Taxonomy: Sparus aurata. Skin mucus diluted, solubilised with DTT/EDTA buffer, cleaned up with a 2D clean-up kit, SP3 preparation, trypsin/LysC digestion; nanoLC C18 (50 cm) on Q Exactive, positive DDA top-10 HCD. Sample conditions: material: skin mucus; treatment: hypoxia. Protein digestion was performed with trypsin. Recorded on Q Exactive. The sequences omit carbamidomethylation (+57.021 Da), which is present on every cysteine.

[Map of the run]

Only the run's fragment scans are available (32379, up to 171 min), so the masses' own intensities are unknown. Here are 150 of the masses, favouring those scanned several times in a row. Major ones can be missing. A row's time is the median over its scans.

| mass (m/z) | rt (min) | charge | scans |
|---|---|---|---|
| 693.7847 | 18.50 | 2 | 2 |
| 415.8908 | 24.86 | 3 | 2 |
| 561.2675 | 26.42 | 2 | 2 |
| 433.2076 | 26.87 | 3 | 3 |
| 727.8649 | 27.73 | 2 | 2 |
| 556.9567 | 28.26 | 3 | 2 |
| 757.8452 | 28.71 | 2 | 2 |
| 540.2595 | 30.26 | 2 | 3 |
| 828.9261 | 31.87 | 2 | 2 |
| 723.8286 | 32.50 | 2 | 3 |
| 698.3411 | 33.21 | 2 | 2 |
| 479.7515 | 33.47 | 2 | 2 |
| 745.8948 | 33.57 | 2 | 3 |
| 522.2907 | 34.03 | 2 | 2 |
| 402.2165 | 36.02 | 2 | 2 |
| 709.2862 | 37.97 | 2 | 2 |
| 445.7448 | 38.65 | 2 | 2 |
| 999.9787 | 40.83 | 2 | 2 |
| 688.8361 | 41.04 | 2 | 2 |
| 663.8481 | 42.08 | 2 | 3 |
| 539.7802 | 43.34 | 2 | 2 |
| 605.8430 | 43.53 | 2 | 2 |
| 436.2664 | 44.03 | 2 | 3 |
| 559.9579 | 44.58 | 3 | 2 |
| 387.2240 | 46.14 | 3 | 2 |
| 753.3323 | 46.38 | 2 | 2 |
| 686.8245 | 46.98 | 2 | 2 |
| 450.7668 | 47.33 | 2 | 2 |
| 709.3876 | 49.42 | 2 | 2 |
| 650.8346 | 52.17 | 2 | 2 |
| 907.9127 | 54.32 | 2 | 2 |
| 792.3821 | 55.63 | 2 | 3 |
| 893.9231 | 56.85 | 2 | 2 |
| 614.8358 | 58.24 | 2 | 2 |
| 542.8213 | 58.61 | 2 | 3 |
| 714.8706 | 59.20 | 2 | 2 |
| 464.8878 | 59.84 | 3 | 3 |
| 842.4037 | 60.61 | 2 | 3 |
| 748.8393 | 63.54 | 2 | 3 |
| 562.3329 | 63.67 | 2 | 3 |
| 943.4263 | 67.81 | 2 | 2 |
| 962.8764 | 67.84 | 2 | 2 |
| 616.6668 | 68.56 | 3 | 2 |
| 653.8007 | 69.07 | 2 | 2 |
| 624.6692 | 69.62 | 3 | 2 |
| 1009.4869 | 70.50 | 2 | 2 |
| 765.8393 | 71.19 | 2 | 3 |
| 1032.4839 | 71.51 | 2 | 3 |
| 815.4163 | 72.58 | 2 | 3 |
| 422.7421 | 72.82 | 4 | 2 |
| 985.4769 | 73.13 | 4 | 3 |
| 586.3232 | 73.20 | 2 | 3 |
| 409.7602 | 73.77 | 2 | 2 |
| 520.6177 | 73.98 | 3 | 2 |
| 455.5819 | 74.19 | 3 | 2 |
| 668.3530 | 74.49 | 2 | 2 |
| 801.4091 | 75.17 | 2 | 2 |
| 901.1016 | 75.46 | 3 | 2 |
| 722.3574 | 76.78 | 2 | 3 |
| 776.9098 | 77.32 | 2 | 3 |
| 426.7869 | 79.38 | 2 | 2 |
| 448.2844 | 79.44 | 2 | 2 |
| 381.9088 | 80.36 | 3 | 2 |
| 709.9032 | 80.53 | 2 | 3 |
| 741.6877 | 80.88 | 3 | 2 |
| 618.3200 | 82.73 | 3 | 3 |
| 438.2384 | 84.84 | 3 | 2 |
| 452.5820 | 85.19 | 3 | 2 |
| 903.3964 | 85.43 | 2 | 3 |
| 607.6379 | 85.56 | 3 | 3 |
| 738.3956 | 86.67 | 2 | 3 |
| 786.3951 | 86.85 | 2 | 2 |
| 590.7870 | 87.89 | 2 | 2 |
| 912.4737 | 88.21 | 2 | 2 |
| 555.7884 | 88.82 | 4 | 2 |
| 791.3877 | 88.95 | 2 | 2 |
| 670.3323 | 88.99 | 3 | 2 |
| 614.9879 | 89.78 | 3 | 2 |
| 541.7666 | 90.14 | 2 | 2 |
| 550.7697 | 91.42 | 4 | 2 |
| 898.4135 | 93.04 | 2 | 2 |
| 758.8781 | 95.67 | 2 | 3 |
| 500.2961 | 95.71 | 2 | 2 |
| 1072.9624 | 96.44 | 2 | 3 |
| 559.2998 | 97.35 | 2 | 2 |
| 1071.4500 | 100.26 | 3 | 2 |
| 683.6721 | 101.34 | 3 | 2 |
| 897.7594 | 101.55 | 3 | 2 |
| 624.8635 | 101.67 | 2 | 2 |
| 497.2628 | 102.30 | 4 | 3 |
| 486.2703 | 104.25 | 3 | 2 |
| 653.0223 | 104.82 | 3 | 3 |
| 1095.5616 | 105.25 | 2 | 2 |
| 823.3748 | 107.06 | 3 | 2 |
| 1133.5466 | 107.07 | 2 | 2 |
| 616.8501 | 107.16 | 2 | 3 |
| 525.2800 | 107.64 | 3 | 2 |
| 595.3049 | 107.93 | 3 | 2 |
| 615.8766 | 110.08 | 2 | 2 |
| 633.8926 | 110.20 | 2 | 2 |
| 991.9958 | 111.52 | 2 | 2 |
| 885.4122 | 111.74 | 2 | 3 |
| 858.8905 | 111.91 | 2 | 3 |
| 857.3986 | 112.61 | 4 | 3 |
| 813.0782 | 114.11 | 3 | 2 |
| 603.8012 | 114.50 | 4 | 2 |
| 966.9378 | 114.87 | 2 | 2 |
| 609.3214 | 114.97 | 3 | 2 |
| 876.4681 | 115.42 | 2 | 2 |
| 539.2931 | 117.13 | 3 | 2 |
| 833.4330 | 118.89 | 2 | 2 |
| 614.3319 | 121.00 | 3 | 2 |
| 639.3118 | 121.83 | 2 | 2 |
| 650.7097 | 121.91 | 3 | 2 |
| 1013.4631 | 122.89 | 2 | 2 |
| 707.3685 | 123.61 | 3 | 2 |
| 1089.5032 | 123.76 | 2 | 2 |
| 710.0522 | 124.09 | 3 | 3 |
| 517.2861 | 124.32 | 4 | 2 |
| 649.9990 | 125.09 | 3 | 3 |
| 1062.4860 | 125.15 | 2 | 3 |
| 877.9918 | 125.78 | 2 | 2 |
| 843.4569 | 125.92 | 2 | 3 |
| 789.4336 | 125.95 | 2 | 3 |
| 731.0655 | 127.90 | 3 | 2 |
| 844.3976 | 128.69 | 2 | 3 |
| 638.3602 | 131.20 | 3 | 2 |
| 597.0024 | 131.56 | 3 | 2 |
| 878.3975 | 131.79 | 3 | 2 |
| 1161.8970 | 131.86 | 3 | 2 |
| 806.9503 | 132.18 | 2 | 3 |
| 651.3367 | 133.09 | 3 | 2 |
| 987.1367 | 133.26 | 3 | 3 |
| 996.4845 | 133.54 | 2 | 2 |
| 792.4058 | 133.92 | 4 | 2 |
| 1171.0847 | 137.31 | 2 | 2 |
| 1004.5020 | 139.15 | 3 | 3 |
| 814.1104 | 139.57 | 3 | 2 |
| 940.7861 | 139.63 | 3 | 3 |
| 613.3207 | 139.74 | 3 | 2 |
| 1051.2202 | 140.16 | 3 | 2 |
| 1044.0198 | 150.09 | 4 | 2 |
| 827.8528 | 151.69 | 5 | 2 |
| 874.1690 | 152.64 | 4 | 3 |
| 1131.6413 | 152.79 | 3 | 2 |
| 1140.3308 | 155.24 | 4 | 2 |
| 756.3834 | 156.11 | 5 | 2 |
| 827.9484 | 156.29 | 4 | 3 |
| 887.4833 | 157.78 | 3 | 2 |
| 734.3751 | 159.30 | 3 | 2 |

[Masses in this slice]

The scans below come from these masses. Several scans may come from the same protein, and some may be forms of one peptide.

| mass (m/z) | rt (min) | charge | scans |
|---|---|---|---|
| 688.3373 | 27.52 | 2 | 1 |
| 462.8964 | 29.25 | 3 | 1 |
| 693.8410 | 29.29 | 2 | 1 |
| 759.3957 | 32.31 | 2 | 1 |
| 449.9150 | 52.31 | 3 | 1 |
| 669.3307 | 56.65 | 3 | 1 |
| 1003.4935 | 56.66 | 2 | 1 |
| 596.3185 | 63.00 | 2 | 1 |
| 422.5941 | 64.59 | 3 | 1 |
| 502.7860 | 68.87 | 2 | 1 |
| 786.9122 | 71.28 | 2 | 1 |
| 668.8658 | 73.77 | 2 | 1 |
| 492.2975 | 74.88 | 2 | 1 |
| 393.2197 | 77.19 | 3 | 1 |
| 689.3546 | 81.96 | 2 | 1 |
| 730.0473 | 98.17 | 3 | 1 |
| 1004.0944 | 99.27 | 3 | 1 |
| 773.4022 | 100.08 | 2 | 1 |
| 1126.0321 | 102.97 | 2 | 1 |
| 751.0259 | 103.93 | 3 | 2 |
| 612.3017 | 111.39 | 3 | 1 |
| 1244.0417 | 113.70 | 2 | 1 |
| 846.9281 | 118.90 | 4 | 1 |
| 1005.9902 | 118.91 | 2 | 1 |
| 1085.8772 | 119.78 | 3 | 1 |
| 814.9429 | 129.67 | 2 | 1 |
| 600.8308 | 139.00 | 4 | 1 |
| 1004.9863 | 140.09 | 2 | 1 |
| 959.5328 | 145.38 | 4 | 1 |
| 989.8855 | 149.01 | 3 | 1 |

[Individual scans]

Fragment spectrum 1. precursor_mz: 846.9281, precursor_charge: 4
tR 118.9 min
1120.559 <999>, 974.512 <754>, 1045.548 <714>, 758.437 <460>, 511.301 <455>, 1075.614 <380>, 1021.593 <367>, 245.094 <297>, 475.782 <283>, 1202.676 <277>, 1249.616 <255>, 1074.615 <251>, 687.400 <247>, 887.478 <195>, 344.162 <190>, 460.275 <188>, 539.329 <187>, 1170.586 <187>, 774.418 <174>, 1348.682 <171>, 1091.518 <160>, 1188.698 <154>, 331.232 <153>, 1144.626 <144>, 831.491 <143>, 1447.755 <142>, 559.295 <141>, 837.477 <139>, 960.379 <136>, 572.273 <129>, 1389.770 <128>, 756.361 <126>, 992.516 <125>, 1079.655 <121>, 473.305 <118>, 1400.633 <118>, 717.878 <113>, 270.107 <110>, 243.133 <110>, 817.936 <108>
Peptide: KRPMPLNIAPSGDGLSTSTN(+0.98)SDVASEANLEALK
Posterior probability: 70%
Other candidates: KRPMPLNIAPSGDGLSTSTNSDVASEANLEALK selected as M+1 10%
Deamidation and a 13C precursor both add about 1 Da.
Source protein: Dual specificity mitogen-activated protein kinase kinase 2 (map2k2b, A0A671X2R8), if the peptide is right
Matched peaks (best match): 243.133 [internal LE], 331.232 [y3], 460.275 [y4], 475.782 [b8^2], 511.301 [b9^2], 687.400 [y6], 717.878 [b14^2], 758.437 [y7], 774.418 [b15^2], 817.936 [b16^2], 837.477 [b7], 887.478 [y8], 974.512 [y9], 1021.593 [b9], 1045.548 [y10], 1144.626 [y11], 1249.616 [b25^2]

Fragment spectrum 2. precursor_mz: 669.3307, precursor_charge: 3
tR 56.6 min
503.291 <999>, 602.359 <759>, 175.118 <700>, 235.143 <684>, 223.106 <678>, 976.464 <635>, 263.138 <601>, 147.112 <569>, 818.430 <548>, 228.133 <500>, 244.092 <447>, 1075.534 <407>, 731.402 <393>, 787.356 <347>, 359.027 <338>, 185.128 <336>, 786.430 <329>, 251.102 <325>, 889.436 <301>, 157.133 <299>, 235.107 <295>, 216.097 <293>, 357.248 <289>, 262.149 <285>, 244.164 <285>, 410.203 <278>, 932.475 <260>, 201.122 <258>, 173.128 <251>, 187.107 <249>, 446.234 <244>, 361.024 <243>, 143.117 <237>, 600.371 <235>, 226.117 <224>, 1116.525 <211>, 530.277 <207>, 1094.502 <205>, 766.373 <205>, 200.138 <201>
Peptide: GSVNETAITNSNSEVSIQR
Posterior probability: 90%
Other candidates: n/a
Source protein: Crystallin beta-gamma domain containing 1a (crybg1a, A0A671W128)
Matched peaks: 175.118 [y1], 226.117 [b3-H2O], 503.291 [y4], 602.359 [y5], 731.402 [y6], 818.430 [y7], 932.475 [y8], 1116.525 [y10-NH3]

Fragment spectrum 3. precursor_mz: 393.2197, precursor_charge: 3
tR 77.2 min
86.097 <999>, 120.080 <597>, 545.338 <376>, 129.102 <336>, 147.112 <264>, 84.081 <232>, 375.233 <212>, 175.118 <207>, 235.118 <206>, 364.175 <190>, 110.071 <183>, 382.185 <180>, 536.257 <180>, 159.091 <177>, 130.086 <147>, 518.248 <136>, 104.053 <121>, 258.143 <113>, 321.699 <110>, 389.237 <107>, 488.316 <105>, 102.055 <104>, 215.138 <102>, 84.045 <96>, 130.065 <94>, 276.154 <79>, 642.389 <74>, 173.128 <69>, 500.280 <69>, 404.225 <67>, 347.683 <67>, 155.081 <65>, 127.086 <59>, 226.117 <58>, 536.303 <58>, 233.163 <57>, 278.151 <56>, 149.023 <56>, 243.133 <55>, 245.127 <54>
Peptide: HPFPGPGLSIR
Posterior probability: 99%
Other candidates: n/a
Source protein: GMP synthase [glutamine-hydrolyzing] (GMPS, A0A671YAN0)
Matched peaks: 86.097 [L/I immonium], 110.071 [H immonium], 120.080 [F immonium], 127.086 [internal PG-CO], 155.081 [internal PG], 175.118 [y1], 235.118 [b2], 245.127 [internal PF], 258.143 [internal GLS], 321.699 [y6^2], 364.175 [b3-H2O], 375.233 [y3], 382.185 [b3], 488.316 [y4], 518.248 [b5-H2O], 536.257 [b5], 545.338 [y5], 642.389 [y6]

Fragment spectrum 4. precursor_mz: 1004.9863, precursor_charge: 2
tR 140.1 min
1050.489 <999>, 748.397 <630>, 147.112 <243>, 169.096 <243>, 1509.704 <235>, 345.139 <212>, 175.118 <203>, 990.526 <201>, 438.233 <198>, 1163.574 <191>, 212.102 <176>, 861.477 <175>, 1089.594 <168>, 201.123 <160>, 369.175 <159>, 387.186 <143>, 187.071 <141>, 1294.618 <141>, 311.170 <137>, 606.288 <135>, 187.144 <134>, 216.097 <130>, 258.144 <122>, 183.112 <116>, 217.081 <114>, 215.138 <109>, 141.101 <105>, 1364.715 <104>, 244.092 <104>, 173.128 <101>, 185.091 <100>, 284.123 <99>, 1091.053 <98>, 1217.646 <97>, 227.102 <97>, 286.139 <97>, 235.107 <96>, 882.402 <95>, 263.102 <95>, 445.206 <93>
Peptide: GEVTLSQMIPAFEAECVK
Posterior probability: 99%
Other candidates: n/a
Source protein: Epoxide hydrolase 2, cytoplasmic (LOC115577027, A0A671Z0Y3)
Matched peaks: 147.112 [y1], 187.071 [b2], 258.144 [a3], 286.139 [b3], 369.175 [b4-H2O], 387.186 [b4], 445.206 [internal PAFE], 606.288 [y5], 882.402 [y7], 1050.489 [y9], 1163.574 [y10], 1294.618 [y11], 1509.704 [y13]

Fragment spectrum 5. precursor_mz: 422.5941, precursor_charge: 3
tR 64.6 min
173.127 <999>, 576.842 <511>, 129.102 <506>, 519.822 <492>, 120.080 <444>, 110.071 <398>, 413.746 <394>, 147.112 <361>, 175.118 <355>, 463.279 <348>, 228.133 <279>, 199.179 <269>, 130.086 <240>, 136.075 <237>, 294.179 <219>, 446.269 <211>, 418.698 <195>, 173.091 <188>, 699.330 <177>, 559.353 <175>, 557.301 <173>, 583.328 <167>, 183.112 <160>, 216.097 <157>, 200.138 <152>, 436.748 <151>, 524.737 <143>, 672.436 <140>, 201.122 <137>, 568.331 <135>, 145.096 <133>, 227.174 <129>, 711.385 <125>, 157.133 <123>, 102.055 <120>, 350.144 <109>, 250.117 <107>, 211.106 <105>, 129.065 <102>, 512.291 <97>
Peptide: LNLVIRPVGER
Posterior probability: 99%
Other candidates: n/a
Source protein: Ubiquitin like 4A (UBL4A, A0A671V7F3)
Matched peaks: 102.055 [E immonium], 175.118 [y1], 200.138 [a2], 211.106 [b2-NH3], 228.133 [b2], 413.746 [y7^2], 463.279 [y8^2], 519.822 [y9^2], 557.301 [y5], 568.331 [y10-NH3^2], 576.842 [y10^2]

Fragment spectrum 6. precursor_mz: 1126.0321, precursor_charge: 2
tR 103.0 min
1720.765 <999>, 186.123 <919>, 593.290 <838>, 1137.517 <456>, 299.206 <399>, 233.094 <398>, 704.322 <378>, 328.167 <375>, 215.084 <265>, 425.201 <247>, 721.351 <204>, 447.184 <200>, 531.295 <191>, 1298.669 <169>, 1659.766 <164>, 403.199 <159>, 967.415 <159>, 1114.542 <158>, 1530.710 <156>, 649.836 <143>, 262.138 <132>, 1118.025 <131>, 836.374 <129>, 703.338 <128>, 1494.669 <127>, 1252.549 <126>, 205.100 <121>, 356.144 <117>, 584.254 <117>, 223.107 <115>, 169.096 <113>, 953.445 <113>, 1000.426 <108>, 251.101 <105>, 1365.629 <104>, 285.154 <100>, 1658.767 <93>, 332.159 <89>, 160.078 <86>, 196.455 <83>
Peptide: MTIGKPEELDGLMDQPAYDK
Posterior probability: 99%
Other candidates: n/a
Source protein: Glycine cleavage system H protein (gcshb, A0A671XL15)
Matched peaks: 169.096 [internal PA], 186.123 [internal GK], 205.100 [a2], 215.084 [b2-H2O], 233.094 [b2], 262.138 [y2], 299.206 [internal IGK], 328.167 [b3-H2O], 332.159 [internal PAY], 356.144 [internal PEE], 403.199 [b4], 425.201 [y3], 447.184 [internal PAYD], 531.295 [b5], 584.254 [internal PEELD], 593.290 [y5], 703.338 [y6-H2O], 704.322 [y6-NH3], 721.351 [y6], 836.374 [y7], 953.445 [y17^2], 967.415 [y8], 1114.542 [b10], 1137.517 [y10], 1252.549 [y11], 1365.629 [y12], 1494.669 [y13], 1530.710 [b14], 1658.767 [b15], 1659.766 [b15 isotope], 1720.765 [y15]

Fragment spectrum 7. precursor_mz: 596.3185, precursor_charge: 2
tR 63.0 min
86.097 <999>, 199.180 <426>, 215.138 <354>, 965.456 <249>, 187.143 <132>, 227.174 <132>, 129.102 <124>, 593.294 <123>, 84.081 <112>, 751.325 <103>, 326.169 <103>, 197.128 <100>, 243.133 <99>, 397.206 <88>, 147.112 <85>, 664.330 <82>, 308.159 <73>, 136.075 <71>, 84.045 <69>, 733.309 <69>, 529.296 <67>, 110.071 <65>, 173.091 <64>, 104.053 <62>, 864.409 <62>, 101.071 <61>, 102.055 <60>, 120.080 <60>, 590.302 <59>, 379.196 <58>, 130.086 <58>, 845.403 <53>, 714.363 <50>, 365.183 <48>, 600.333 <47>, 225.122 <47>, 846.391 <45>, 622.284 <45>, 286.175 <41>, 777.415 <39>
Peptide: IITLEEQMSK
Posterior probability: 99%
Other candidates: n/a
Source protein: Coronin (CORO1C, A0A671X2Y6)
Matched peaks: 84.045 [E-H2O immonium], 84.081 [K-NH3 immonium], 86.097 [L/I immonium], 101.071 [Q immonium], 102.055 [E immonium], 104.053 [M immonium], 129.102 [y1-H2O], 130.086 [y1-NH3], 147.112 [y1], 187.143 [internal IT-CO], 197.128 [internal IT-H2O], 199.180 [a2], 215.138 [internal IT], 225.122 [internal LE-H2O], 227.174 [b2], 243.133 [internal LE], 365.183 [y3], 622.284 [y5], 733.309 [y6-H2O], 751.325 [y6], 846.391 [y7-H2O], 864.409 [y7], 965.456 [y8]

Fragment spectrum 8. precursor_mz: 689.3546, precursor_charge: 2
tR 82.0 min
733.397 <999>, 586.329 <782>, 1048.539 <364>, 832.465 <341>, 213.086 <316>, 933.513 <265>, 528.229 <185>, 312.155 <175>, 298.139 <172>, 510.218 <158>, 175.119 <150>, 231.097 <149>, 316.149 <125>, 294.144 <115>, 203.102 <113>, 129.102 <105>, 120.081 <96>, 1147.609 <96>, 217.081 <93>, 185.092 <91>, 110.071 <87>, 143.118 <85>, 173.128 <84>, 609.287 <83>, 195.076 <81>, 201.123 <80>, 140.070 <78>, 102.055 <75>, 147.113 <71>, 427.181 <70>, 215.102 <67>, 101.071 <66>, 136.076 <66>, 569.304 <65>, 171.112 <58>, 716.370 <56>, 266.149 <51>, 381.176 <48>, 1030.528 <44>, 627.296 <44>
Peptide: ETVDTVFPSNIR
Posterior probability: 99%
Other candidates: n/a
Source protein: Fibrinogen beta chain (fgb, A0A671UJ46)
Matched peaks: 102.055 [a1], 120.081 [F immonium], 173.128 [internal TV-CO], 175.119 [y1], 185.092 [internal PS], 201.123 [internal TV], 203.102 [a2], 213.086 [b2-H2O], 215.102 [internal VD], 217.081 [internal DT], 231.097 [b2], 298.139 [internal TVD-H2O], 312.155 [b3-H2O], 316.149 [internal TVD], 427.181 [b4-H2O], 528.229 [b5-H2O], 569.304 [y5-NH3], 586.329 [y5], 627.296 [b6-H2O], 716.370 [y6-NH3], 733.397 [y6], 832.465 [y7], 933.513 [y8], 1030.528 [y9-H2O], 1048.539 [y9], 1147.609 [y10]

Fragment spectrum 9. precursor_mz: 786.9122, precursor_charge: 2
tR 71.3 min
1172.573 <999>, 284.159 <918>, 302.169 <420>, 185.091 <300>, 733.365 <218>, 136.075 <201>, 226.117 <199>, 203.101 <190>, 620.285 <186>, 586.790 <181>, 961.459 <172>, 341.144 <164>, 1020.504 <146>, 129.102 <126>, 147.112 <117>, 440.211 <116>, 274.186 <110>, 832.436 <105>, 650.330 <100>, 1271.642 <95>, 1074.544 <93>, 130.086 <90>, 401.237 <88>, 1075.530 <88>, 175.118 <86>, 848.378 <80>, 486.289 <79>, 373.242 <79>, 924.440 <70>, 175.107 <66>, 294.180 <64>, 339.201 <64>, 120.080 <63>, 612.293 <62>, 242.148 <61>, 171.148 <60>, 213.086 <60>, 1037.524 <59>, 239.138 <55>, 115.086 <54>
Peptide: TTVVPDQVLGTDAEK
Posterior probability: 99%
Other candidates: n/a
Source protein: Crystallin beta-gamma domain containing 1a (crybg1a, A0A671W128)
Matched peaks: 129.102 [y1-H2O], 130.086 [y1-NH3], 147.112 [y1], 175.107 [a2], 185.091 [b2-H2O], 203.101 [b2], 213.086 [internal PD], 284.159 [b3-H2O], 302.169 [b3], 341.144 [internal PDQ], 373.242 [a4], 401.237 [b4], 440.211 [internal VPDQ], 586.790 [y11^2], 620.285 [y6], 733.365 [y7], 832.436 [y8], 1075.530 [y10], 1172.573 [y11], 1271.642 [y12]
Looks chimeric with: ASDPQILDSCPEIK, 2+, precursor 786.88. Ions: 486.289 [y4], 612.293 [b6], 848.378 [y7], 961.459 [y8], 1074.544 [y9]

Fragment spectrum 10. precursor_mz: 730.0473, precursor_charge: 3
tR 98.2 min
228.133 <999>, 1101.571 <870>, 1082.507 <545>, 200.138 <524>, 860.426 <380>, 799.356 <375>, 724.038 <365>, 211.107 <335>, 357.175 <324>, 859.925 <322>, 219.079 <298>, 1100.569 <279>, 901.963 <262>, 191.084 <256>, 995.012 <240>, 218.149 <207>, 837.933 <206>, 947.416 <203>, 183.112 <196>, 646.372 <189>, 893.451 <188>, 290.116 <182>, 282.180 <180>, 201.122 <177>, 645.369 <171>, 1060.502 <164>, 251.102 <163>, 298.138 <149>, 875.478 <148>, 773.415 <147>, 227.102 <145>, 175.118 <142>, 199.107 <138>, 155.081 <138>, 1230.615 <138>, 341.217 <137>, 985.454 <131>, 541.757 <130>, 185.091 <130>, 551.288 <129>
Peptide: QASVQELQSLRDSLSQAEAK
Posterior probability: 90%
Other candidates: n/a
Source protein: Nucleoprotein TPR (TPR, A0A671WMD6)
Matched peaks: 200.138 [y2-H2O], 201.122 [y2-NH3], 218.149 [y2], 724.038 [prec-H2O^3], 773.415 [y14^2], 837.933 [y15^2], 893.451 [y16-NH3^2], 901.963 [y16^2], 995.012 [y18^2]

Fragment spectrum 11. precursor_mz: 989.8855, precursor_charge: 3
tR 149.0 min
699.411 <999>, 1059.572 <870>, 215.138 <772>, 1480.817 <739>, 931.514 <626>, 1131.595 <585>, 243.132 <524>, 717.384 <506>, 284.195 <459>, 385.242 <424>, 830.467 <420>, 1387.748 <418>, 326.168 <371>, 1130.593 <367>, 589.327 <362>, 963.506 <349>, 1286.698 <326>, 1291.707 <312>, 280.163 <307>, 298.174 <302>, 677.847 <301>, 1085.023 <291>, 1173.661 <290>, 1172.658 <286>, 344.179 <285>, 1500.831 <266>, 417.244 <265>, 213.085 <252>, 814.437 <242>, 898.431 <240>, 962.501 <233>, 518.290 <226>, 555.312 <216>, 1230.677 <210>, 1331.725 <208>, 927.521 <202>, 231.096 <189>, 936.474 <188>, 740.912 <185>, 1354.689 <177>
Peptide: ETILGQQQTQNLLLTNLQTIQATLER
Posterior probability: 90%
Other candidates: n/a
Source protein: Nucleoprotein TPR (TPR, A0A671WMD6)
Matched peaks: 213.085 [b2-H2O], 231.096 [b2], 284.195 [internal ILG], 326.168 [b3-H2O], 344.179 [b3], 385.242 [internal TILG], 417.244 [y3], 518.290 [y4], 589.327 [y5], 717.384 [y6], 830.467 [y7], 931.514 [y8], 1059.572 [y9], 1172.658 [y10], 1173.661 [y10 isotope], 1286.698 [y11], 1354.689 [b12], 1387.748 [y12], 1500.831 [y13]

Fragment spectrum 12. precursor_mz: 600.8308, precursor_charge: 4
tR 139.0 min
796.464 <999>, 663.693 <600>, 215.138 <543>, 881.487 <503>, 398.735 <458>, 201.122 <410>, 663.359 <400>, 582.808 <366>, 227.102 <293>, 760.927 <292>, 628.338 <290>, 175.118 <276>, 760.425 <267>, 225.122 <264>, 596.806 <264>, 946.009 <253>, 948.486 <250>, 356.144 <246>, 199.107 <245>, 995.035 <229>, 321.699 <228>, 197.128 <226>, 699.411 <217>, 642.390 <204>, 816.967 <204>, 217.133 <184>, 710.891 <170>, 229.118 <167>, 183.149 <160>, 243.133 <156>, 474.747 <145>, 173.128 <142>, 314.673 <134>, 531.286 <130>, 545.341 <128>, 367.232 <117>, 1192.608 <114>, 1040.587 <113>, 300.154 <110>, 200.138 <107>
Relative to scan 3, the neutral mass is about 1222.66 Da heavier. The peaks in common include that scan's y1, y5, y6 and y6^2.
Peptide: ELGLPEEIVSRHPFPGPGLSIR
Posterior probability: 99%
Other candidates: n/a
Source protein: GMP synthase [glutamine-hydrolyzing] (GMPS, A0A671YAN0)
Matched peaks: 173.128 [internal LS-CO], 175.118 [y1], 199.107 [internal PE-CO], 201.122 [internal LS], 215.138 [a2], 225.122 [b2-H2O], 227.102 [internal PE], 243.133 [b2], 300.154 [b3], 321.699 [y6^2], 356.144 [internal PEE], 398.735 [y8^2], 545.341 [y5], 642.390 [y6], 663.359 [y18^3], 663.693 [y18^3 isotope], 699.411 [y7], 710.891 [y13^2], 760.425 [y14^2], 760.927 [y14^2 isotope], 796.464 [y8], 816.967 [y15^2], 881.487 [y16^2], 946.009 [y17^2], 948.486 [b18-NH3^2], 1040.587 [y10]

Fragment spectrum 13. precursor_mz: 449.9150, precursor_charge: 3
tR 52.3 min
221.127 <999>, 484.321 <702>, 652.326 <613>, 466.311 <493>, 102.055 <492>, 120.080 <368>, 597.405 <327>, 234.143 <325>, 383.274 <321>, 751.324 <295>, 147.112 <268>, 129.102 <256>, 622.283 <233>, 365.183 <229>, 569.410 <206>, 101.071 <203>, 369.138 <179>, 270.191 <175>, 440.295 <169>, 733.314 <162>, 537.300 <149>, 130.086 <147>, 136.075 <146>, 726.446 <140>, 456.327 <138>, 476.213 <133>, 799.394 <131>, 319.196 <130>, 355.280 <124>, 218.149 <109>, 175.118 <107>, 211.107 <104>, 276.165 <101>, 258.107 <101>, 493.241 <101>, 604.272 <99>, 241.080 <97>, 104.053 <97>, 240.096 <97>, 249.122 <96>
Compared with scan 7, this peptide measures about 156.10 Da heavier. Recurring here: scan 7's y1, y3, y5 and y6. Shifted by that mass: that scan's b2 to 383.274 (b3 here).
Peptide: RIITLEEQMSK
Posterior probability: 99%
Other candidates: n/a
Source protein: Coronin (CORO1C, A0A671X2Y6)
Matched peaks: 101.071 [Q immonium], 102.055 [E immonium], 104.053 [M immonium], 129.102 [y1-H2O], 130.086 [y1-NH3], 147.112 [y1], 234.143 [y2], 240.096 [internal EQ-H2O], 258.107 [internal EQ], 270.191 [b2], 355.280 [a3], 365.183 [y3], 383.274 [b3], 456.327 [a4], 466.311 [b4-H2O], 476.213 [y4-NH3], 484.321 [b4], 493.241 [y4], 569.410 [a5], 597.405 [b5], 604.272 [y5-H2O], 622.283 [y5], 726.446 [b6], 733.314 [y6-H2O], 751.324 [y6]

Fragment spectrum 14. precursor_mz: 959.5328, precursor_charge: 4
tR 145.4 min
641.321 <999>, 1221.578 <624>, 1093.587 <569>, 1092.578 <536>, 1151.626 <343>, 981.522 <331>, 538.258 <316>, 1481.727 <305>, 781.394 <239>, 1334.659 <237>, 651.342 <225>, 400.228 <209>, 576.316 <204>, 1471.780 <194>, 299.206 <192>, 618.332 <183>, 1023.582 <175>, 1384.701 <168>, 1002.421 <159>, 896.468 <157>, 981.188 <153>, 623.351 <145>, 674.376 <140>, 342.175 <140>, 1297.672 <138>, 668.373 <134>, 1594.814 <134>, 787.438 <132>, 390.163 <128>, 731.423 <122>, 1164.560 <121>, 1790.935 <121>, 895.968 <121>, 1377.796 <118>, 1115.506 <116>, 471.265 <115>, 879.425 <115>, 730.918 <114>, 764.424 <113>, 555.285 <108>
Peptide: LGGVNNILLPQGRPLVFQQPVIFLGADVTHPPAGDGK
Posterior probability: 90%
Other candidates: n/a
Source protein: Protein argonaute-2 (AGO2, A0A671XAF6)
Matched peaks: 342.175 [internal NNI], 538.258 [b6-NH3], 555.285 [b6], 641.321 [y7], 651.342 [b7-NH3], 668.373 [b7], 764.424 [b8-NH3], 879.425 [y9], 895.968 [y18^2], 896.468 [y18^2 isotope], 981.188 [y28^3], 981.522 [y28^3 isotope], 1164.560 [y12], 1221.578 [y13], 1334.659 [y14], 1481.727 [y15], 1594.814 [y16], 1790.935 [y18]

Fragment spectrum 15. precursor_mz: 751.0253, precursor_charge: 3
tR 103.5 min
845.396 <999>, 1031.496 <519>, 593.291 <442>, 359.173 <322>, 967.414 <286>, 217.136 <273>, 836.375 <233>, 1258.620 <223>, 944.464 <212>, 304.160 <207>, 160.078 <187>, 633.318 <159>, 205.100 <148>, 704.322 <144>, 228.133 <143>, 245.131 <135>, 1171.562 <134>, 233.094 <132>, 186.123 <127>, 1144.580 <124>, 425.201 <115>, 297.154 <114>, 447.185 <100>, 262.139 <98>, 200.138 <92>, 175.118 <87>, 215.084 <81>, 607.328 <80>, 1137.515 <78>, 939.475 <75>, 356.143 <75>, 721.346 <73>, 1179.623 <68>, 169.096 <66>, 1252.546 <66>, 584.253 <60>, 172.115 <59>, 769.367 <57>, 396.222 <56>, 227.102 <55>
Same neutral mass as scan 6, in a different charge state. The peaks in common include that scan's y2, y3, y5, y6, y7, y8, y10 and y11.
Peptide: MTIGKPEELDGLMDQPAYDK
Posterior probability: 99%
Other candidates: n/a
Source protein: Glycine cleavage system H protein (gcshb, A0A671XL15)
Matched peaks: 205.100 [a2], 215.084 [b2-H2O], 233.094 [b2], 262.139 [y2], 297.154 [internal QPA], 356.143 [internal PEE], 425.201 [y3], 447.185 [internal PAYD], 584.253 [internal PEELD], 593.291 [y5], 704.322 [y6-NH3], 721.346 [y6], 836.375 [y7], 967.414 [y8], 1137.515 [y10], 1171.562 [b11], 1252.546 [y11]

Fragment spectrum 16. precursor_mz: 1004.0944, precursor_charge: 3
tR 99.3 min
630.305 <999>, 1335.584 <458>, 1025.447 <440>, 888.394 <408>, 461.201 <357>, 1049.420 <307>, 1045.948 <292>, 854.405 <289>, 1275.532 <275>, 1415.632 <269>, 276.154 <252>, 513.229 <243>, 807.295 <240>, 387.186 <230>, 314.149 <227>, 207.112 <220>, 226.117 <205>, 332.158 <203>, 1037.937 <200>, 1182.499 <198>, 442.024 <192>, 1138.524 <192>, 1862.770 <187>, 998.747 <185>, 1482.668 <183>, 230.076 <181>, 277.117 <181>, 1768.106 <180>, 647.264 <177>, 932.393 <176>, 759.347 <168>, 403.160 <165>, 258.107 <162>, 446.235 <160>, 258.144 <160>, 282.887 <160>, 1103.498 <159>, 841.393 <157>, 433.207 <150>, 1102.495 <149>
Peptide: PSFEGECIEVNSDMYNLHEEPQEEK
Posterior probability: 99%
Other candidates: n/a
Source protein: Crystallin beta-gamma domain containing 1a (crybg1a, A0A671W128)
Matched peaks: 226.117 [internal PQ], 258.107 [internal QE], 258.144 [y2-H2O], 276.154 [y2], 277.117 [internal FE], 314.149 [b3-H2O], 332.158 [b3], 387.186 [y3-H2O], 403.160 [internal ECI], 433.207 [a4], 461.201 [b4], 513.229 [y8^2], 630.305 [y5], 647.264 [b6], 759.347 [y6], 807.295 [b7], 888.394 [y7], 1025.447 [y8], 1045.948 [y17^2], 1049.420 [b9], 1102.495 [y18^2], 1138.524 [y9], 1182.499 [y19^2], 1275.532 [y21^2], 1415.632 [y11], 1862.770 [y15]

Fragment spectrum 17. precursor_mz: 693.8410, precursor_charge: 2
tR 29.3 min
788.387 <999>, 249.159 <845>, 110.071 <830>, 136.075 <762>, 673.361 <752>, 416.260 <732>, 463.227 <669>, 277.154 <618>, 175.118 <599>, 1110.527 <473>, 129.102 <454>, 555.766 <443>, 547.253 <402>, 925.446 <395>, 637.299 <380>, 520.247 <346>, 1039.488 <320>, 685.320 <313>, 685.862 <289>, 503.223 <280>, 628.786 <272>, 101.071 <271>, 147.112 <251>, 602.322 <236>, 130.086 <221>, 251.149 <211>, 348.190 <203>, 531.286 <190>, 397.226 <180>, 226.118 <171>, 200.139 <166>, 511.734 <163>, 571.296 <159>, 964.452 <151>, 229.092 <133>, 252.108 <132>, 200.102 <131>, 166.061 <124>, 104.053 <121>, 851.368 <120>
Peptide: IYANHDAADQLR
Posterior probability: 99%
Other candidates: n/a
Source protein: Inter-alpha-trypsin inhibitor heavy chain 2 (ITIH2, A0A671XUQ4)
Matched peaks: 101.071 [Q immonium], 110.071 [H immonium], 136.075 [Y immonium], 175.118 [y1], 249.159 [a2], 252.108 [internal NH], 277.154 [b2], 348.190 [b3], 416.260 [y3], 463.227 [y8^2], 511.734 [y9-NH3^2], 520.247 [y9^2], 531.286 [y4], 547.253 [y10-NH3^2], 555.766 [y10^2], 602.322 [y5], 628.786 [y11-NH3^2], 637.299 [y11^2], 673.361 [y6], 685.320 [prec-NH3^2], 788.387 [y7], 925.446 [y8], 1039.488 [y9], 1110.527 [y10]

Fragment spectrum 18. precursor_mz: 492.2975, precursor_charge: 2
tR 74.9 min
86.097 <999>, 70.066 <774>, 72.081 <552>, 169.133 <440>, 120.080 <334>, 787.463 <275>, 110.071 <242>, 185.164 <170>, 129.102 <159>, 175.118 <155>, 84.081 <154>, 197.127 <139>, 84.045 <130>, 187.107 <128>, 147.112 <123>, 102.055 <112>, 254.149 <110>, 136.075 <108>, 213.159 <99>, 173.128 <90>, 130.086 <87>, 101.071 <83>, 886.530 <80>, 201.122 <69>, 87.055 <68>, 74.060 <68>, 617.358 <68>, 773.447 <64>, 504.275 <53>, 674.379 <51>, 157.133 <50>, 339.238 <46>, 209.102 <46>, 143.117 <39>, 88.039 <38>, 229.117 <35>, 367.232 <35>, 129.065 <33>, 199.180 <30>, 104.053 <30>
Peptide: PVGLLLSER
Posterior probability: 99%
Other candidates: n/a
Source protein: Protein BCCIP homolog (BCCIP, A0A671Y4L9)
Matched peaks: 70.066 [P immonium], 72.081 [V immonium], 84.045 [E-H2O immonium], 86.097 [L/I immonium], 102.055 [E immonium], 169.133 [a2], 173.128 [internal LS-CO], 175.118 [y1], 197.127 [b2], 201.122 [internal LS], 254.149 [b3], 339.238 [a4], 367.232 [b4], 504.275 [y4], 617.358 [y5], 787.463 [y7], 886.530 [y8]

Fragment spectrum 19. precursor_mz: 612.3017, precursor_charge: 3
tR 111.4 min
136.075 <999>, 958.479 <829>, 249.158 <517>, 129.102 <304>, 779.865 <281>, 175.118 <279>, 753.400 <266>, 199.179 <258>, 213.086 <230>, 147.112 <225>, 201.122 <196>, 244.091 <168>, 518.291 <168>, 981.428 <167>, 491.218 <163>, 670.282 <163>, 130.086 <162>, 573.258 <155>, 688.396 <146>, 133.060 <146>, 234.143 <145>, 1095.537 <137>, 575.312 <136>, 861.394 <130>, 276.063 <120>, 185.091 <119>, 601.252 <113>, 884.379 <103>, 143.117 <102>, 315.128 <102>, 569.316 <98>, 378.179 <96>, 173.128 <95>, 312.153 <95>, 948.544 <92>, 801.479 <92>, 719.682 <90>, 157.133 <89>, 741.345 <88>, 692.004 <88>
Peptide: LYGMQFHPEVDLTER
Posterior probability: 90%
Other candidates: n/a
Source protein: GMP synthase [glutamine-hydrolyzing] (GMPS, A0A671YAN0)
Matched peaks: 136.075 [Y immonium], 175.118 [y1], 249.158 [a2], 518.291 [y4], 779.865 [y13^2], 861.394 [y14^2], 958.479 [y8], 1095.537 [y9]

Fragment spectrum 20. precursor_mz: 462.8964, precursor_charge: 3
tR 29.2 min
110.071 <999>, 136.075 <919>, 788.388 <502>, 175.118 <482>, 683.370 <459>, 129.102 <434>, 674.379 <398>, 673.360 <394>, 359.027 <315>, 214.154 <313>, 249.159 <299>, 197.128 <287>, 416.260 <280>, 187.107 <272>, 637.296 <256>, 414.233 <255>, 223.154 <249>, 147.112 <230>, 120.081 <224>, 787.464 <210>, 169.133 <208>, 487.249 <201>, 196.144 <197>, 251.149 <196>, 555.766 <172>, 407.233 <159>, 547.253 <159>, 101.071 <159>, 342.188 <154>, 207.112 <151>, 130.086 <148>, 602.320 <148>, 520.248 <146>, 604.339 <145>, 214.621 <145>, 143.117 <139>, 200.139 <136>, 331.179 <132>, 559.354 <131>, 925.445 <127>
The same neutral mass as scan 17, at another charge and at about the same time. Shared peaks include that scan's y3, y5, y6, y7, y8, y9^2, y10^2 and y11^2.
Peptide: IYANHDAADQLR
Posterior probability: 99%
Other candidates: n/a
Source protein: Inter-alpha-trypsin inhibitor heavy chain 2 (ITIH2, A0A671XUQ4)
Matched peaks: 101.071 [Q immonium], 110.071 [H immonium], 136.075 [Y immonium], 175.118 [y1], 249.159 [a2], 416.260 [y3], 520.248 [y9^2], 547.253 [y10-NH3^2], 555.766 [y10^2], 602.320 [y5], 637.296 [y11^2], 673.360 [y6], 788.388 [y7], 925.445 [y8]

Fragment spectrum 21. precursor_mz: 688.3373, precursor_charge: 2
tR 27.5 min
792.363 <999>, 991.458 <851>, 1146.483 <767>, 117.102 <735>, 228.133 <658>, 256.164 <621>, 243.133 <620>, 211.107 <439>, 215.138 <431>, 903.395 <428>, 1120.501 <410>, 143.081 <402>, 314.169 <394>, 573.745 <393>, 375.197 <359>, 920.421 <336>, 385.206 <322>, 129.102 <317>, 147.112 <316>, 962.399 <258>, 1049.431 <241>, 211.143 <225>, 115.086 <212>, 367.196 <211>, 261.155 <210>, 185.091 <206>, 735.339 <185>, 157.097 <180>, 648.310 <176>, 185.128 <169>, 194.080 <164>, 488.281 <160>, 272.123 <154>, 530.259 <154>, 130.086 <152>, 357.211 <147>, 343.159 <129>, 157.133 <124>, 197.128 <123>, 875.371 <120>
Peptide: AALEAQGSCLNNK
Posterior probability: 99%
Other candidates: n/a
Source protein: Serine hydroxymethyltransferase (SHMT2, A0A671XUY7)
Matched peaks: 115.086 [a2], 129.102 [y1-H2O], 130.086 [y1-NH3], 143.081 [b2], 147.112 [y1], 157.133 [internal AL-CO], 185.128 [internal AL], 215.138 [internal LE-CO], 228.133 [internal LN], 243.133 [internal LE], 256.164 [b3], 261.155 [y2], 314.169 [internal ALE], 357.211 [a4], 367.196 [b4-H2O], 375.197 [y3], 385.206 [b4], 488.281 [y4], 648.310 [y5], 735.339 [y6], 792.363 [y7], 903.395 [y8-NH3], 920.421 [y8], 991.458 [y9], 1120.501 [y10]

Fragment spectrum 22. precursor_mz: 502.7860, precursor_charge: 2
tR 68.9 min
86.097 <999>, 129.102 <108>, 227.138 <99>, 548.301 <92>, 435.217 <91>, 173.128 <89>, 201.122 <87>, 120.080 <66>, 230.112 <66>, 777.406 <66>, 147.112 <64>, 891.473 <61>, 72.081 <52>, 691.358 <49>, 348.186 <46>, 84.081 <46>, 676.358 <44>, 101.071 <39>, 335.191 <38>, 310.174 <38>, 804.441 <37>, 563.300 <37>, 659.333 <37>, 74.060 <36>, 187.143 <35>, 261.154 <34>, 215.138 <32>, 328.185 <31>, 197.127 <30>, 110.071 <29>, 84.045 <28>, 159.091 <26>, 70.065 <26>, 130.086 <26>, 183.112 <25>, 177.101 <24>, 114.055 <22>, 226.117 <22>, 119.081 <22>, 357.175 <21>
Peptide: ISIQDITSK
Posterior probability: 99%
Other candidates: n/a
Source protein: Caspase-6 (CASP6, A0A671WS44)
Matched peaks: 74.060 [T immonium], 84.045 [Q-NH3 immonium], 84.081 [K-NH3 immonium], 86.097 [L/I immonium], 101.071 [Q immonium], 129.102 [y1-H2O], 130.086 [y1-NH3], 147.112 [y1], 173.128 [a2], 183.112 [b2-H2O], 187.143 [internal IT-CO], 197.127 [internal IT-H2O], 201.122 [b2], 215.138 [internal IT], 335.191 [y3], 357.175 [internal IQD], 563.300 [y5], 691.358 [y6], 804.441 [y7], 891.473 [y8]

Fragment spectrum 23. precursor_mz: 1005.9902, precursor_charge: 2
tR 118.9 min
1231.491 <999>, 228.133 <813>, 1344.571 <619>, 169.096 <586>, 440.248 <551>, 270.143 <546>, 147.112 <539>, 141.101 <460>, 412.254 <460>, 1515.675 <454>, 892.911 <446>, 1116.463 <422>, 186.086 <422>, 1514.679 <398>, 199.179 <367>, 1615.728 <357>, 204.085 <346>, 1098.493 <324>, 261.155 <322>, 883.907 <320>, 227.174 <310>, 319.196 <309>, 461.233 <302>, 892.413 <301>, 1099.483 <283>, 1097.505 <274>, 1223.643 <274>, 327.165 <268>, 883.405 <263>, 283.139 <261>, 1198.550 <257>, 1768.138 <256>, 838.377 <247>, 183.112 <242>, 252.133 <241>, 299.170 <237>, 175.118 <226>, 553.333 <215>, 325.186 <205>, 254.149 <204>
Peptide: LNPATGLIDYDQMEMTAK
Posterior probability: 90%
Other candidates: n/a
Source protein: Serine hydroxymethyltransferase (SHMT2, A0A671XUY7)
Matched peaks: 147.112 [y1], 228.133 [b2], 252.133 [internal PAT-H2O], 270.143 [internal PAT], 283.139 [internal NPA], 319.196 [y3], 325.186 [b3], 327.165 [internal PATG], 440.248 [internal PATGL], 553.333 [internal PATGLI], 838.377 [y7], 883.405 [y16-H2O^2], 883.907 [y16-H2O^2 isotope], 892.413 [y16^2], 892.911 [y16^2 isotope], 1116.463 [y9], 1231.491 [y10], 1344.571 [y11], 1514.679 [y13], 1515.675 [y13 isotope], 1615.728 [y14]

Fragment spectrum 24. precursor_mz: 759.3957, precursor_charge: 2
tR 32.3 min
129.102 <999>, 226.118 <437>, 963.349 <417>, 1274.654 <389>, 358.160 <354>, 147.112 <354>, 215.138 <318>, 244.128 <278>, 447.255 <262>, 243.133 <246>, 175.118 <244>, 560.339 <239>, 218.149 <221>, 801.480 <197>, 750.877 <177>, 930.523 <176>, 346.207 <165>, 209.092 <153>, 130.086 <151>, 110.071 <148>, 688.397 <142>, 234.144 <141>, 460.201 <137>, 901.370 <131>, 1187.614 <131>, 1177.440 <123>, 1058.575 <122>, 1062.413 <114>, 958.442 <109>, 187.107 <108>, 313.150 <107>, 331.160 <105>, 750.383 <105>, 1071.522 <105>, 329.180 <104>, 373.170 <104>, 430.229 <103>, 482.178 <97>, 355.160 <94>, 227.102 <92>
Peptide: DKSEQELQLTQAK
Posterior probability: 99%
Other candidates: n/a
Source protein: Nucleoprotein TPR (TPR, A0A671WMD6)
Matched peaks: 129.102 [y1-H2O], 130.086 [y1-NH3], 147.112 [y1], 215.138 [internal LT], 218.149 [y2], 226.118 [b2-H2O], 227.102 [b2-NH3], 243.133 [internal EL], 244.128 [b2], 313.150 [b3-H2O], 329.180 [y3-NH3], 331.160 [b3], 346.207 [y3], 430.229 [y4-NH3], 447.255 [y4], 460.201 [b4], 560.339 [y5], 688.397 [y6], 750.383 [prec-H2O^2], 750.877 [prec-NH3^2], 801.480 [y7], 930.523 [y8], 958.442 [b8], 1058.575 [y9], 1071.522 [b9], 1187.614 [y10], 1274.654 [y11]

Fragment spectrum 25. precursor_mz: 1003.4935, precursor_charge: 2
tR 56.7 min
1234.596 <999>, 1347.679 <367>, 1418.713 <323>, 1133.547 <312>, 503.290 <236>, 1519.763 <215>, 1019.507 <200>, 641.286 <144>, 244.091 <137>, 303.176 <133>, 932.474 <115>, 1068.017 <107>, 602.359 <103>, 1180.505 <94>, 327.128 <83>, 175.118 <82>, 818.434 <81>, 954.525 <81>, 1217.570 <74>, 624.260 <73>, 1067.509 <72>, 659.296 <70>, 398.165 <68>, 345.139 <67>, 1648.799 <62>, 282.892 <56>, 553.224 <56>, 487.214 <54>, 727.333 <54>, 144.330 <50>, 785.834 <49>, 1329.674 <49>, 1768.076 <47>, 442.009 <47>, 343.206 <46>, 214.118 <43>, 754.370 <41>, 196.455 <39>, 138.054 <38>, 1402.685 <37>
The same neutral mass as scan 2, in a different charge state and at about the same time. Shared peaks include scan 2's y1, y4, y5, y7 and y8.
Peptide: GSVNETAITNSNSEVSIQR
Posterior probability: 99%
Other candidates: n/a
Source protein: Crystallin beta-gamma domain containing 1a (crybg1a, A0A671W128)
Matched peaks: 175.118 [y1], 214.118 [internal VN], 244.091 [internal NE], 303.176 [y2], 327.128 [internal NET-H2O], 345.139 [internal NET], 487.214 [b5], 503.290 [y4], 602.359 [y5], 641.286 [b7-H2O], 659.296 [b7], 754.370 [b8-H2O], 818.434 [y7], 932.474 [y8], 1019.507 [y9], 1133.547 [y10], 1217.570 [y11-NH3], 1234.596 [y11], 1329.674 [y12-H2O], 1347.679 [y12], 1418.713 [y13], 1519.763 [y14], 1648.799 [y15]

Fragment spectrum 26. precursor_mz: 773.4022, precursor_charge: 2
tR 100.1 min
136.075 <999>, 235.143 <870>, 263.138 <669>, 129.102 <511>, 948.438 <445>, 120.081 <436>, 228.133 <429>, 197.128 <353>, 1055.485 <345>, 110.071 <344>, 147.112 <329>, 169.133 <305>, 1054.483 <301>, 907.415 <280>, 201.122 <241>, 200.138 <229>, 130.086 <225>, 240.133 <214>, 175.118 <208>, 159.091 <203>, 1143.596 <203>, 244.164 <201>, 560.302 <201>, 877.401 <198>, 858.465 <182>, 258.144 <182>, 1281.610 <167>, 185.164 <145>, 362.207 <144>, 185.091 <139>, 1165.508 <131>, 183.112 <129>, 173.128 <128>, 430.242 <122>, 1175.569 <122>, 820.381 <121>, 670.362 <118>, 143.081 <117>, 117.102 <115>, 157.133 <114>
Peptide: LSGLNIASSSADWPK
Posterior probability: 99%
Other candidates: n/a
Source protein: Solute carrier family 3 member 2a (LOC115589768, A0A671YZB2)
Matched peaks: 129.102 [y1-H2O], 130.086 [y1-NH3], 147.112 [y1], 159.091 [W immonium], 173.128 [a2], 183.112 [b2-H2O], 201.122 [b2], 240.133 [b3-H2O], 244.164 [y2], 258.144 [b3], 430.242 [y3], 877.401 [y8], 948.438 [y9], 1175.569 [y11]

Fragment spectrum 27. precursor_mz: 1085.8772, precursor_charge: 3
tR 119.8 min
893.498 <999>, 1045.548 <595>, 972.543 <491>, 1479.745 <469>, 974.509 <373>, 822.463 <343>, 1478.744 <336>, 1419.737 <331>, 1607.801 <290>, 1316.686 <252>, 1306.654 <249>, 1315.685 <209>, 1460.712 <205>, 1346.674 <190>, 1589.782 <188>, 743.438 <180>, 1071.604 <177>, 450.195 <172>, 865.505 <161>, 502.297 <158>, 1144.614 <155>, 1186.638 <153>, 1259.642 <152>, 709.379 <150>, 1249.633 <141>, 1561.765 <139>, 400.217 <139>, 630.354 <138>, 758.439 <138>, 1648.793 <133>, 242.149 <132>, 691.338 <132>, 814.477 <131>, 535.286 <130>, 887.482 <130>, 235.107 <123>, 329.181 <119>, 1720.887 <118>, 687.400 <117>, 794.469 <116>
Peptide: RPMPLNIAPSGDGLSTSTNSDVASEANLEALK
Posterior probability: 99%
Other candidates: n/a
Source protein: Dual specificity mitogen-activated protein kinase kinase 2 (map2k2b, A0A671X2R8)
Matched peaks: 687.400 [y6], 709.379 [b6], 758.439 [y7], 794.469 [a7], 822.463 [b7], 865.505 [a8], 887.482 [y8], 893.498 [b8], 972.543 [b9-H2O], 974.509 [y9], 1045.548 [y10], 1144.614 [y11], 1249.633 [b12], 1259.642 [y12], 1306.654 [b13], 1346.674 [y13], 1419.737 [b14], 1460.712 [y14], 1561.765 [y15], 1607.801 [b16], 1648.793 [y16]
Looks chimeric with: YAGSALQYEDVGTAIQNLQK, 2+, precursor 1085.05. Ions: 235.107 [b2], 450.195 [b5], 502.297 [y4], 630.354 [y5], 691.338 [b7], 743.438 [y6], 814.477 [y7], 1071.604 [y10], 1186.638 [y11], 1315.685 [y12], 1478.744 [y13]

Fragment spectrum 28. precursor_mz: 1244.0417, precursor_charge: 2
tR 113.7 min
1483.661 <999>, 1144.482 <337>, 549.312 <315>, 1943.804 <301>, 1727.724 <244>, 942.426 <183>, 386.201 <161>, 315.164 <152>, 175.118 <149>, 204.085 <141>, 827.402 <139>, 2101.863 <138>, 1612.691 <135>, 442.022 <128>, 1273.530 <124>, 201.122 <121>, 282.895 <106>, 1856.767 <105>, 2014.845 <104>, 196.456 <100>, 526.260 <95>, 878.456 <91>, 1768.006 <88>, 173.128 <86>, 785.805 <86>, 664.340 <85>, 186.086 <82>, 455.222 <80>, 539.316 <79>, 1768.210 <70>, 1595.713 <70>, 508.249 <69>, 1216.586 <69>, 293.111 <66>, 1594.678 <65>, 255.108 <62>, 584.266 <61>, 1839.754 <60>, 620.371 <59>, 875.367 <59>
Peptide: SLNASASEDEPLESDDYDNFIR
Posterior probability: 99%
Other candidates: n/a
Source protein: Crystallin beta-gamma domain containing 1a (crybg1a, A0A671W128)
Matched peaks: 173.128 [a2], 175.118 [y1], 186.086 [internal NA], 201.122 [b2], 315.164 [b3], 386.201 [b4], 455.222 [b5-H2O], 526.260 [b6-H2O], 549.312 [y4], 664.340 [y5], 827.402 [y6], 875.367 [b9], 942.426 [y7], 1144.482 [y9], 1273.530 [y10], 1483.661 [y12], 1594.678 [y13-H2O], 1612.691 [y13], 1727.724 [y14], 1839.754 [y15-NH3], 1856.767 [y15], 1943.804 [y16], 2014.845 [y17], 2101.863 [y18]

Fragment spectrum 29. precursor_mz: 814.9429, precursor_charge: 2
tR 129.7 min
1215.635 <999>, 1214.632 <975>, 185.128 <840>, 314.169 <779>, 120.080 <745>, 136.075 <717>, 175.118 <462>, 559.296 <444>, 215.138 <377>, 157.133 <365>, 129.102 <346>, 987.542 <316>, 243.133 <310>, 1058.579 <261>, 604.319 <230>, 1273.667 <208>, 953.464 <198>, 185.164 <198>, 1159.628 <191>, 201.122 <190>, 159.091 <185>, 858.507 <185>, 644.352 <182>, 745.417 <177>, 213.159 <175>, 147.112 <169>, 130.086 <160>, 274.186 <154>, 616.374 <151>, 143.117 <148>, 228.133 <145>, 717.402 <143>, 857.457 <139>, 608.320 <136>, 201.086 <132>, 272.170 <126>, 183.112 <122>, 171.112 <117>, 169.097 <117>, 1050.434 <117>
Peptide: ELLNTAELELNTLR
Posterior probability: 99%
Other candidates: n/a
Source protein: Nucleoprotein TPR (TPR, A0A671WMD6)
Matched peaks: 175.118 [y1], 215.138 [a2], 243.133 [b2], 314.169 [internal AEL], 616.374 [y5], 745.417 [y6], 858.507 [y7], 987.542 [y8], 1058.579 [y9], 1159.628 [y10], 1273.667 [y11]

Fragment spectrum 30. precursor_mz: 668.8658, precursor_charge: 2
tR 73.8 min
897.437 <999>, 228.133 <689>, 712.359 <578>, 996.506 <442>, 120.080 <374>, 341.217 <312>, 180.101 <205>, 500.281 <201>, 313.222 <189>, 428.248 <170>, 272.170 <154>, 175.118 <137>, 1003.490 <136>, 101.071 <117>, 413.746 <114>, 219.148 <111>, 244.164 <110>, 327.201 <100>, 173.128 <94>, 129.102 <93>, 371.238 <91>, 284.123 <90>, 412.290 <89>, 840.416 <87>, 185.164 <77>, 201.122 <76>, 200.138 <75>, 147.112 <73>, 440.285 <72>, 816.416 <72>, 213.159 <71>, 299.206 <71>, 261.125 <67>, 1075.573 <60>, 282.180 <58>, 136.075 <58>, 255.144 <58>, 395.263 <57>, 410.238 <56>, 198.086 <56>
Peptide: GGLLVGQPDEVPR
Posterior probability: 99%
Other candidates: n/a
Source protein: Epoxide hydrolase 2, cytoplasmic (LOC115577027, A0A671Z0Y3)
Matched peaks: 101.071 [Q immonium], 175.118 [y1], 185.164 [internal LV-CO], 200.138 [a3], 213.159 [internal LV], 228.133 [b3], 255.144 [y2-NH3], 272.170 [y2], 313.222 [a4], 341.217 [b4], 371.238 [y3], 412.290 [a5], 440.285 [b5], 500.281 [y4], 712.359 [y6], 840.416 [y7], 897.437 [y8], 996.506 [y9]

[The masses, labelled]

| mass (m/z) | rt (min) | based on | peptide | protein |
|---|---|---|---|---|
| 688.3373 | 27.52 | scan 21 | AALEAQGSCLNNK | SHMT2 |
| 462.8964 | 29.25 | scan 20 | IYANHDAADQLR | ITIH2 |
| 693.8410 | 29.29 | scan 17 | IYANHDAADQLR | ITIH2 |
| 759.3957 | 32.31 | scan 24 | DKSEQELQLTQAK | TPR |
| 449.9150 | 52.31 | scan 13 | RIITLEEQMSK | CORO1C |
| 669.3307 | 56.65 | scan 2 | GSVNETAITNSNSEVSIQR | crybg1a |
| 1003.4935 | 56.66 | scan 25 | GSVNETAITNSNSEVSIQR | crybg1a |
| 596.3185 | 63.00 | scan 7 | IITLEEQMSK | CORO1C |
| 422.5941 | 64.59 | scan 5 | LNLVIRPVGER | UBL4A |
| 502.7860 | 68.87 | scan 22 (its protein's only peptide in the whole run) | ISIQDITSK | CASP6 (rests on one peptide) |
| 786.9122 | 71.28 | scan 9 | TTVVPDQVLGTDAEK | crybg1a |
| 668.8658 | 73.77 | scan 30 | GGLLVGQPDEVPR | Epoxide hydrolase 2, cytoplasmic (A0A671Z0Y3) |
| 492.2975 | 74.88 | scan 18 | PVGLLLSER | BCCIP |
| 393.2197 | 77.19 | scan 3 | HPFPGPGLSIR | GMPS |
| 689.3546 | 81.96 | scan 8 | ETVDTVFPSNIR | fgb |
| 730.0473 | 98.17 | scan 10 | QASVQELQSLRDSLSQAEAK | TPR |
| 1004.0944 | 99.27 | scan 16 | PSFEGECIEVNSDMYNLHEEPQEEK | crybg1a |
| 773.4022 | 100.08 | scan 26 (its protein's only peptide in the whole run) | LSGLNIASSSADWPK | Solute carrier family 3 member 2a (A0A671YZB2) (rests on one peptide) |
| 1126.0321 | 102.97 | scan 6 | MTIGKPEELDGLMDQPAYDK | gcshb |
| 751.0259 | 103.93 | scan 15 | MTIGKPEELDGLMDQPAYDK | gcshb |
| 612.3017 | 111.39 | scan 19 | LYGMQFHPEVDLTER | GMPS |
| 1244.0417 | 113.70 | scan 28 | SLNASASEDEPLESDDYDNFIR | crybg1a |
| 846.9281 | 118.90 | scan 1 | KRPMPLNIAPSGDGLSTSTN(+0.98)SDVASEANLEALK (uncertain) | map2k2b, if the peptide is right |
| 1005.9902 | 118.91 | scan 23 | LNPATGLIDYDQMEMTAK | SHMT2 |
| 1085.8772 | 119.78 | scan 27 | RPMPLNIAPSGDGLSTSTNSDVASEANLEALK | map2k2b |
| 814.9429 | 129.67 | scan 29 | ELLNTAELELNTLR | TPR |
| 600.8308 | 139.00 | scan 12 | ELGLPEEIVSRHPFPGPGLSIR | GMPS |
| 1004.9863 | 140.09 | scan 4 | GEVTLSQMIPAFEAECVK | Epoxide hydrolase 2, cytoplasmic (A0A671Z0Y3) |
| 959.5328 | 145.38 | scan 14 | LGGVNNILLPQGRPLVFQQPVIFLGADVTHPPAGDGK | AGO2 |
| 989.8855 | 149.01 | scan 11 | ETILGQQQTQNLLLTNLQTIQATLER | TPR |

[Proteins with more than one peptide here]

- Scans 2, 9, 16, 25 and 28: 4 peptides of Crystallin beta-gamma domain containing 1a (crybg1a, A0A671W128). These scans cover residues 414-428, 1492-1510, 1655-1676 and 2171-2195 of its 2667 residues.
- Scans 3, 12 and 19: 3 peptides of GMP synthase [glutamine-hydrolyzing] (GMPS, A0A671YAN0). These scans cover residues 181-195 and 422-443 of its 690 residues.
- Scans 4 and 30: 2 peptides of Epoxide hydrolase 2, cytoplasmic (LOC115577027, A0A671Z0Y3). These scans cover residues 55-72 and 429-441 of its 561 residues.
- Scans 7 and 13: 2 peptides of Coronin (CORO1C, A0A671X2Y6). These scans cover residues 1161-1171 of its 1174 residues.
- Scans 10, 11, 24 and 29: 4 peptides of Nucleoprotein TPR (TPR, A0A671WMD6). These scans cover residues 776-801, 865-878, 1244-1256 and 1431-1450 of its 2277 residues.
- Scans 21 and 23: 2 peptides of Serine hydroxymethyltransferase (SHMT2, A0A671XUY7). These scans cover residues 97-109 and 211-228 of its 517 residues.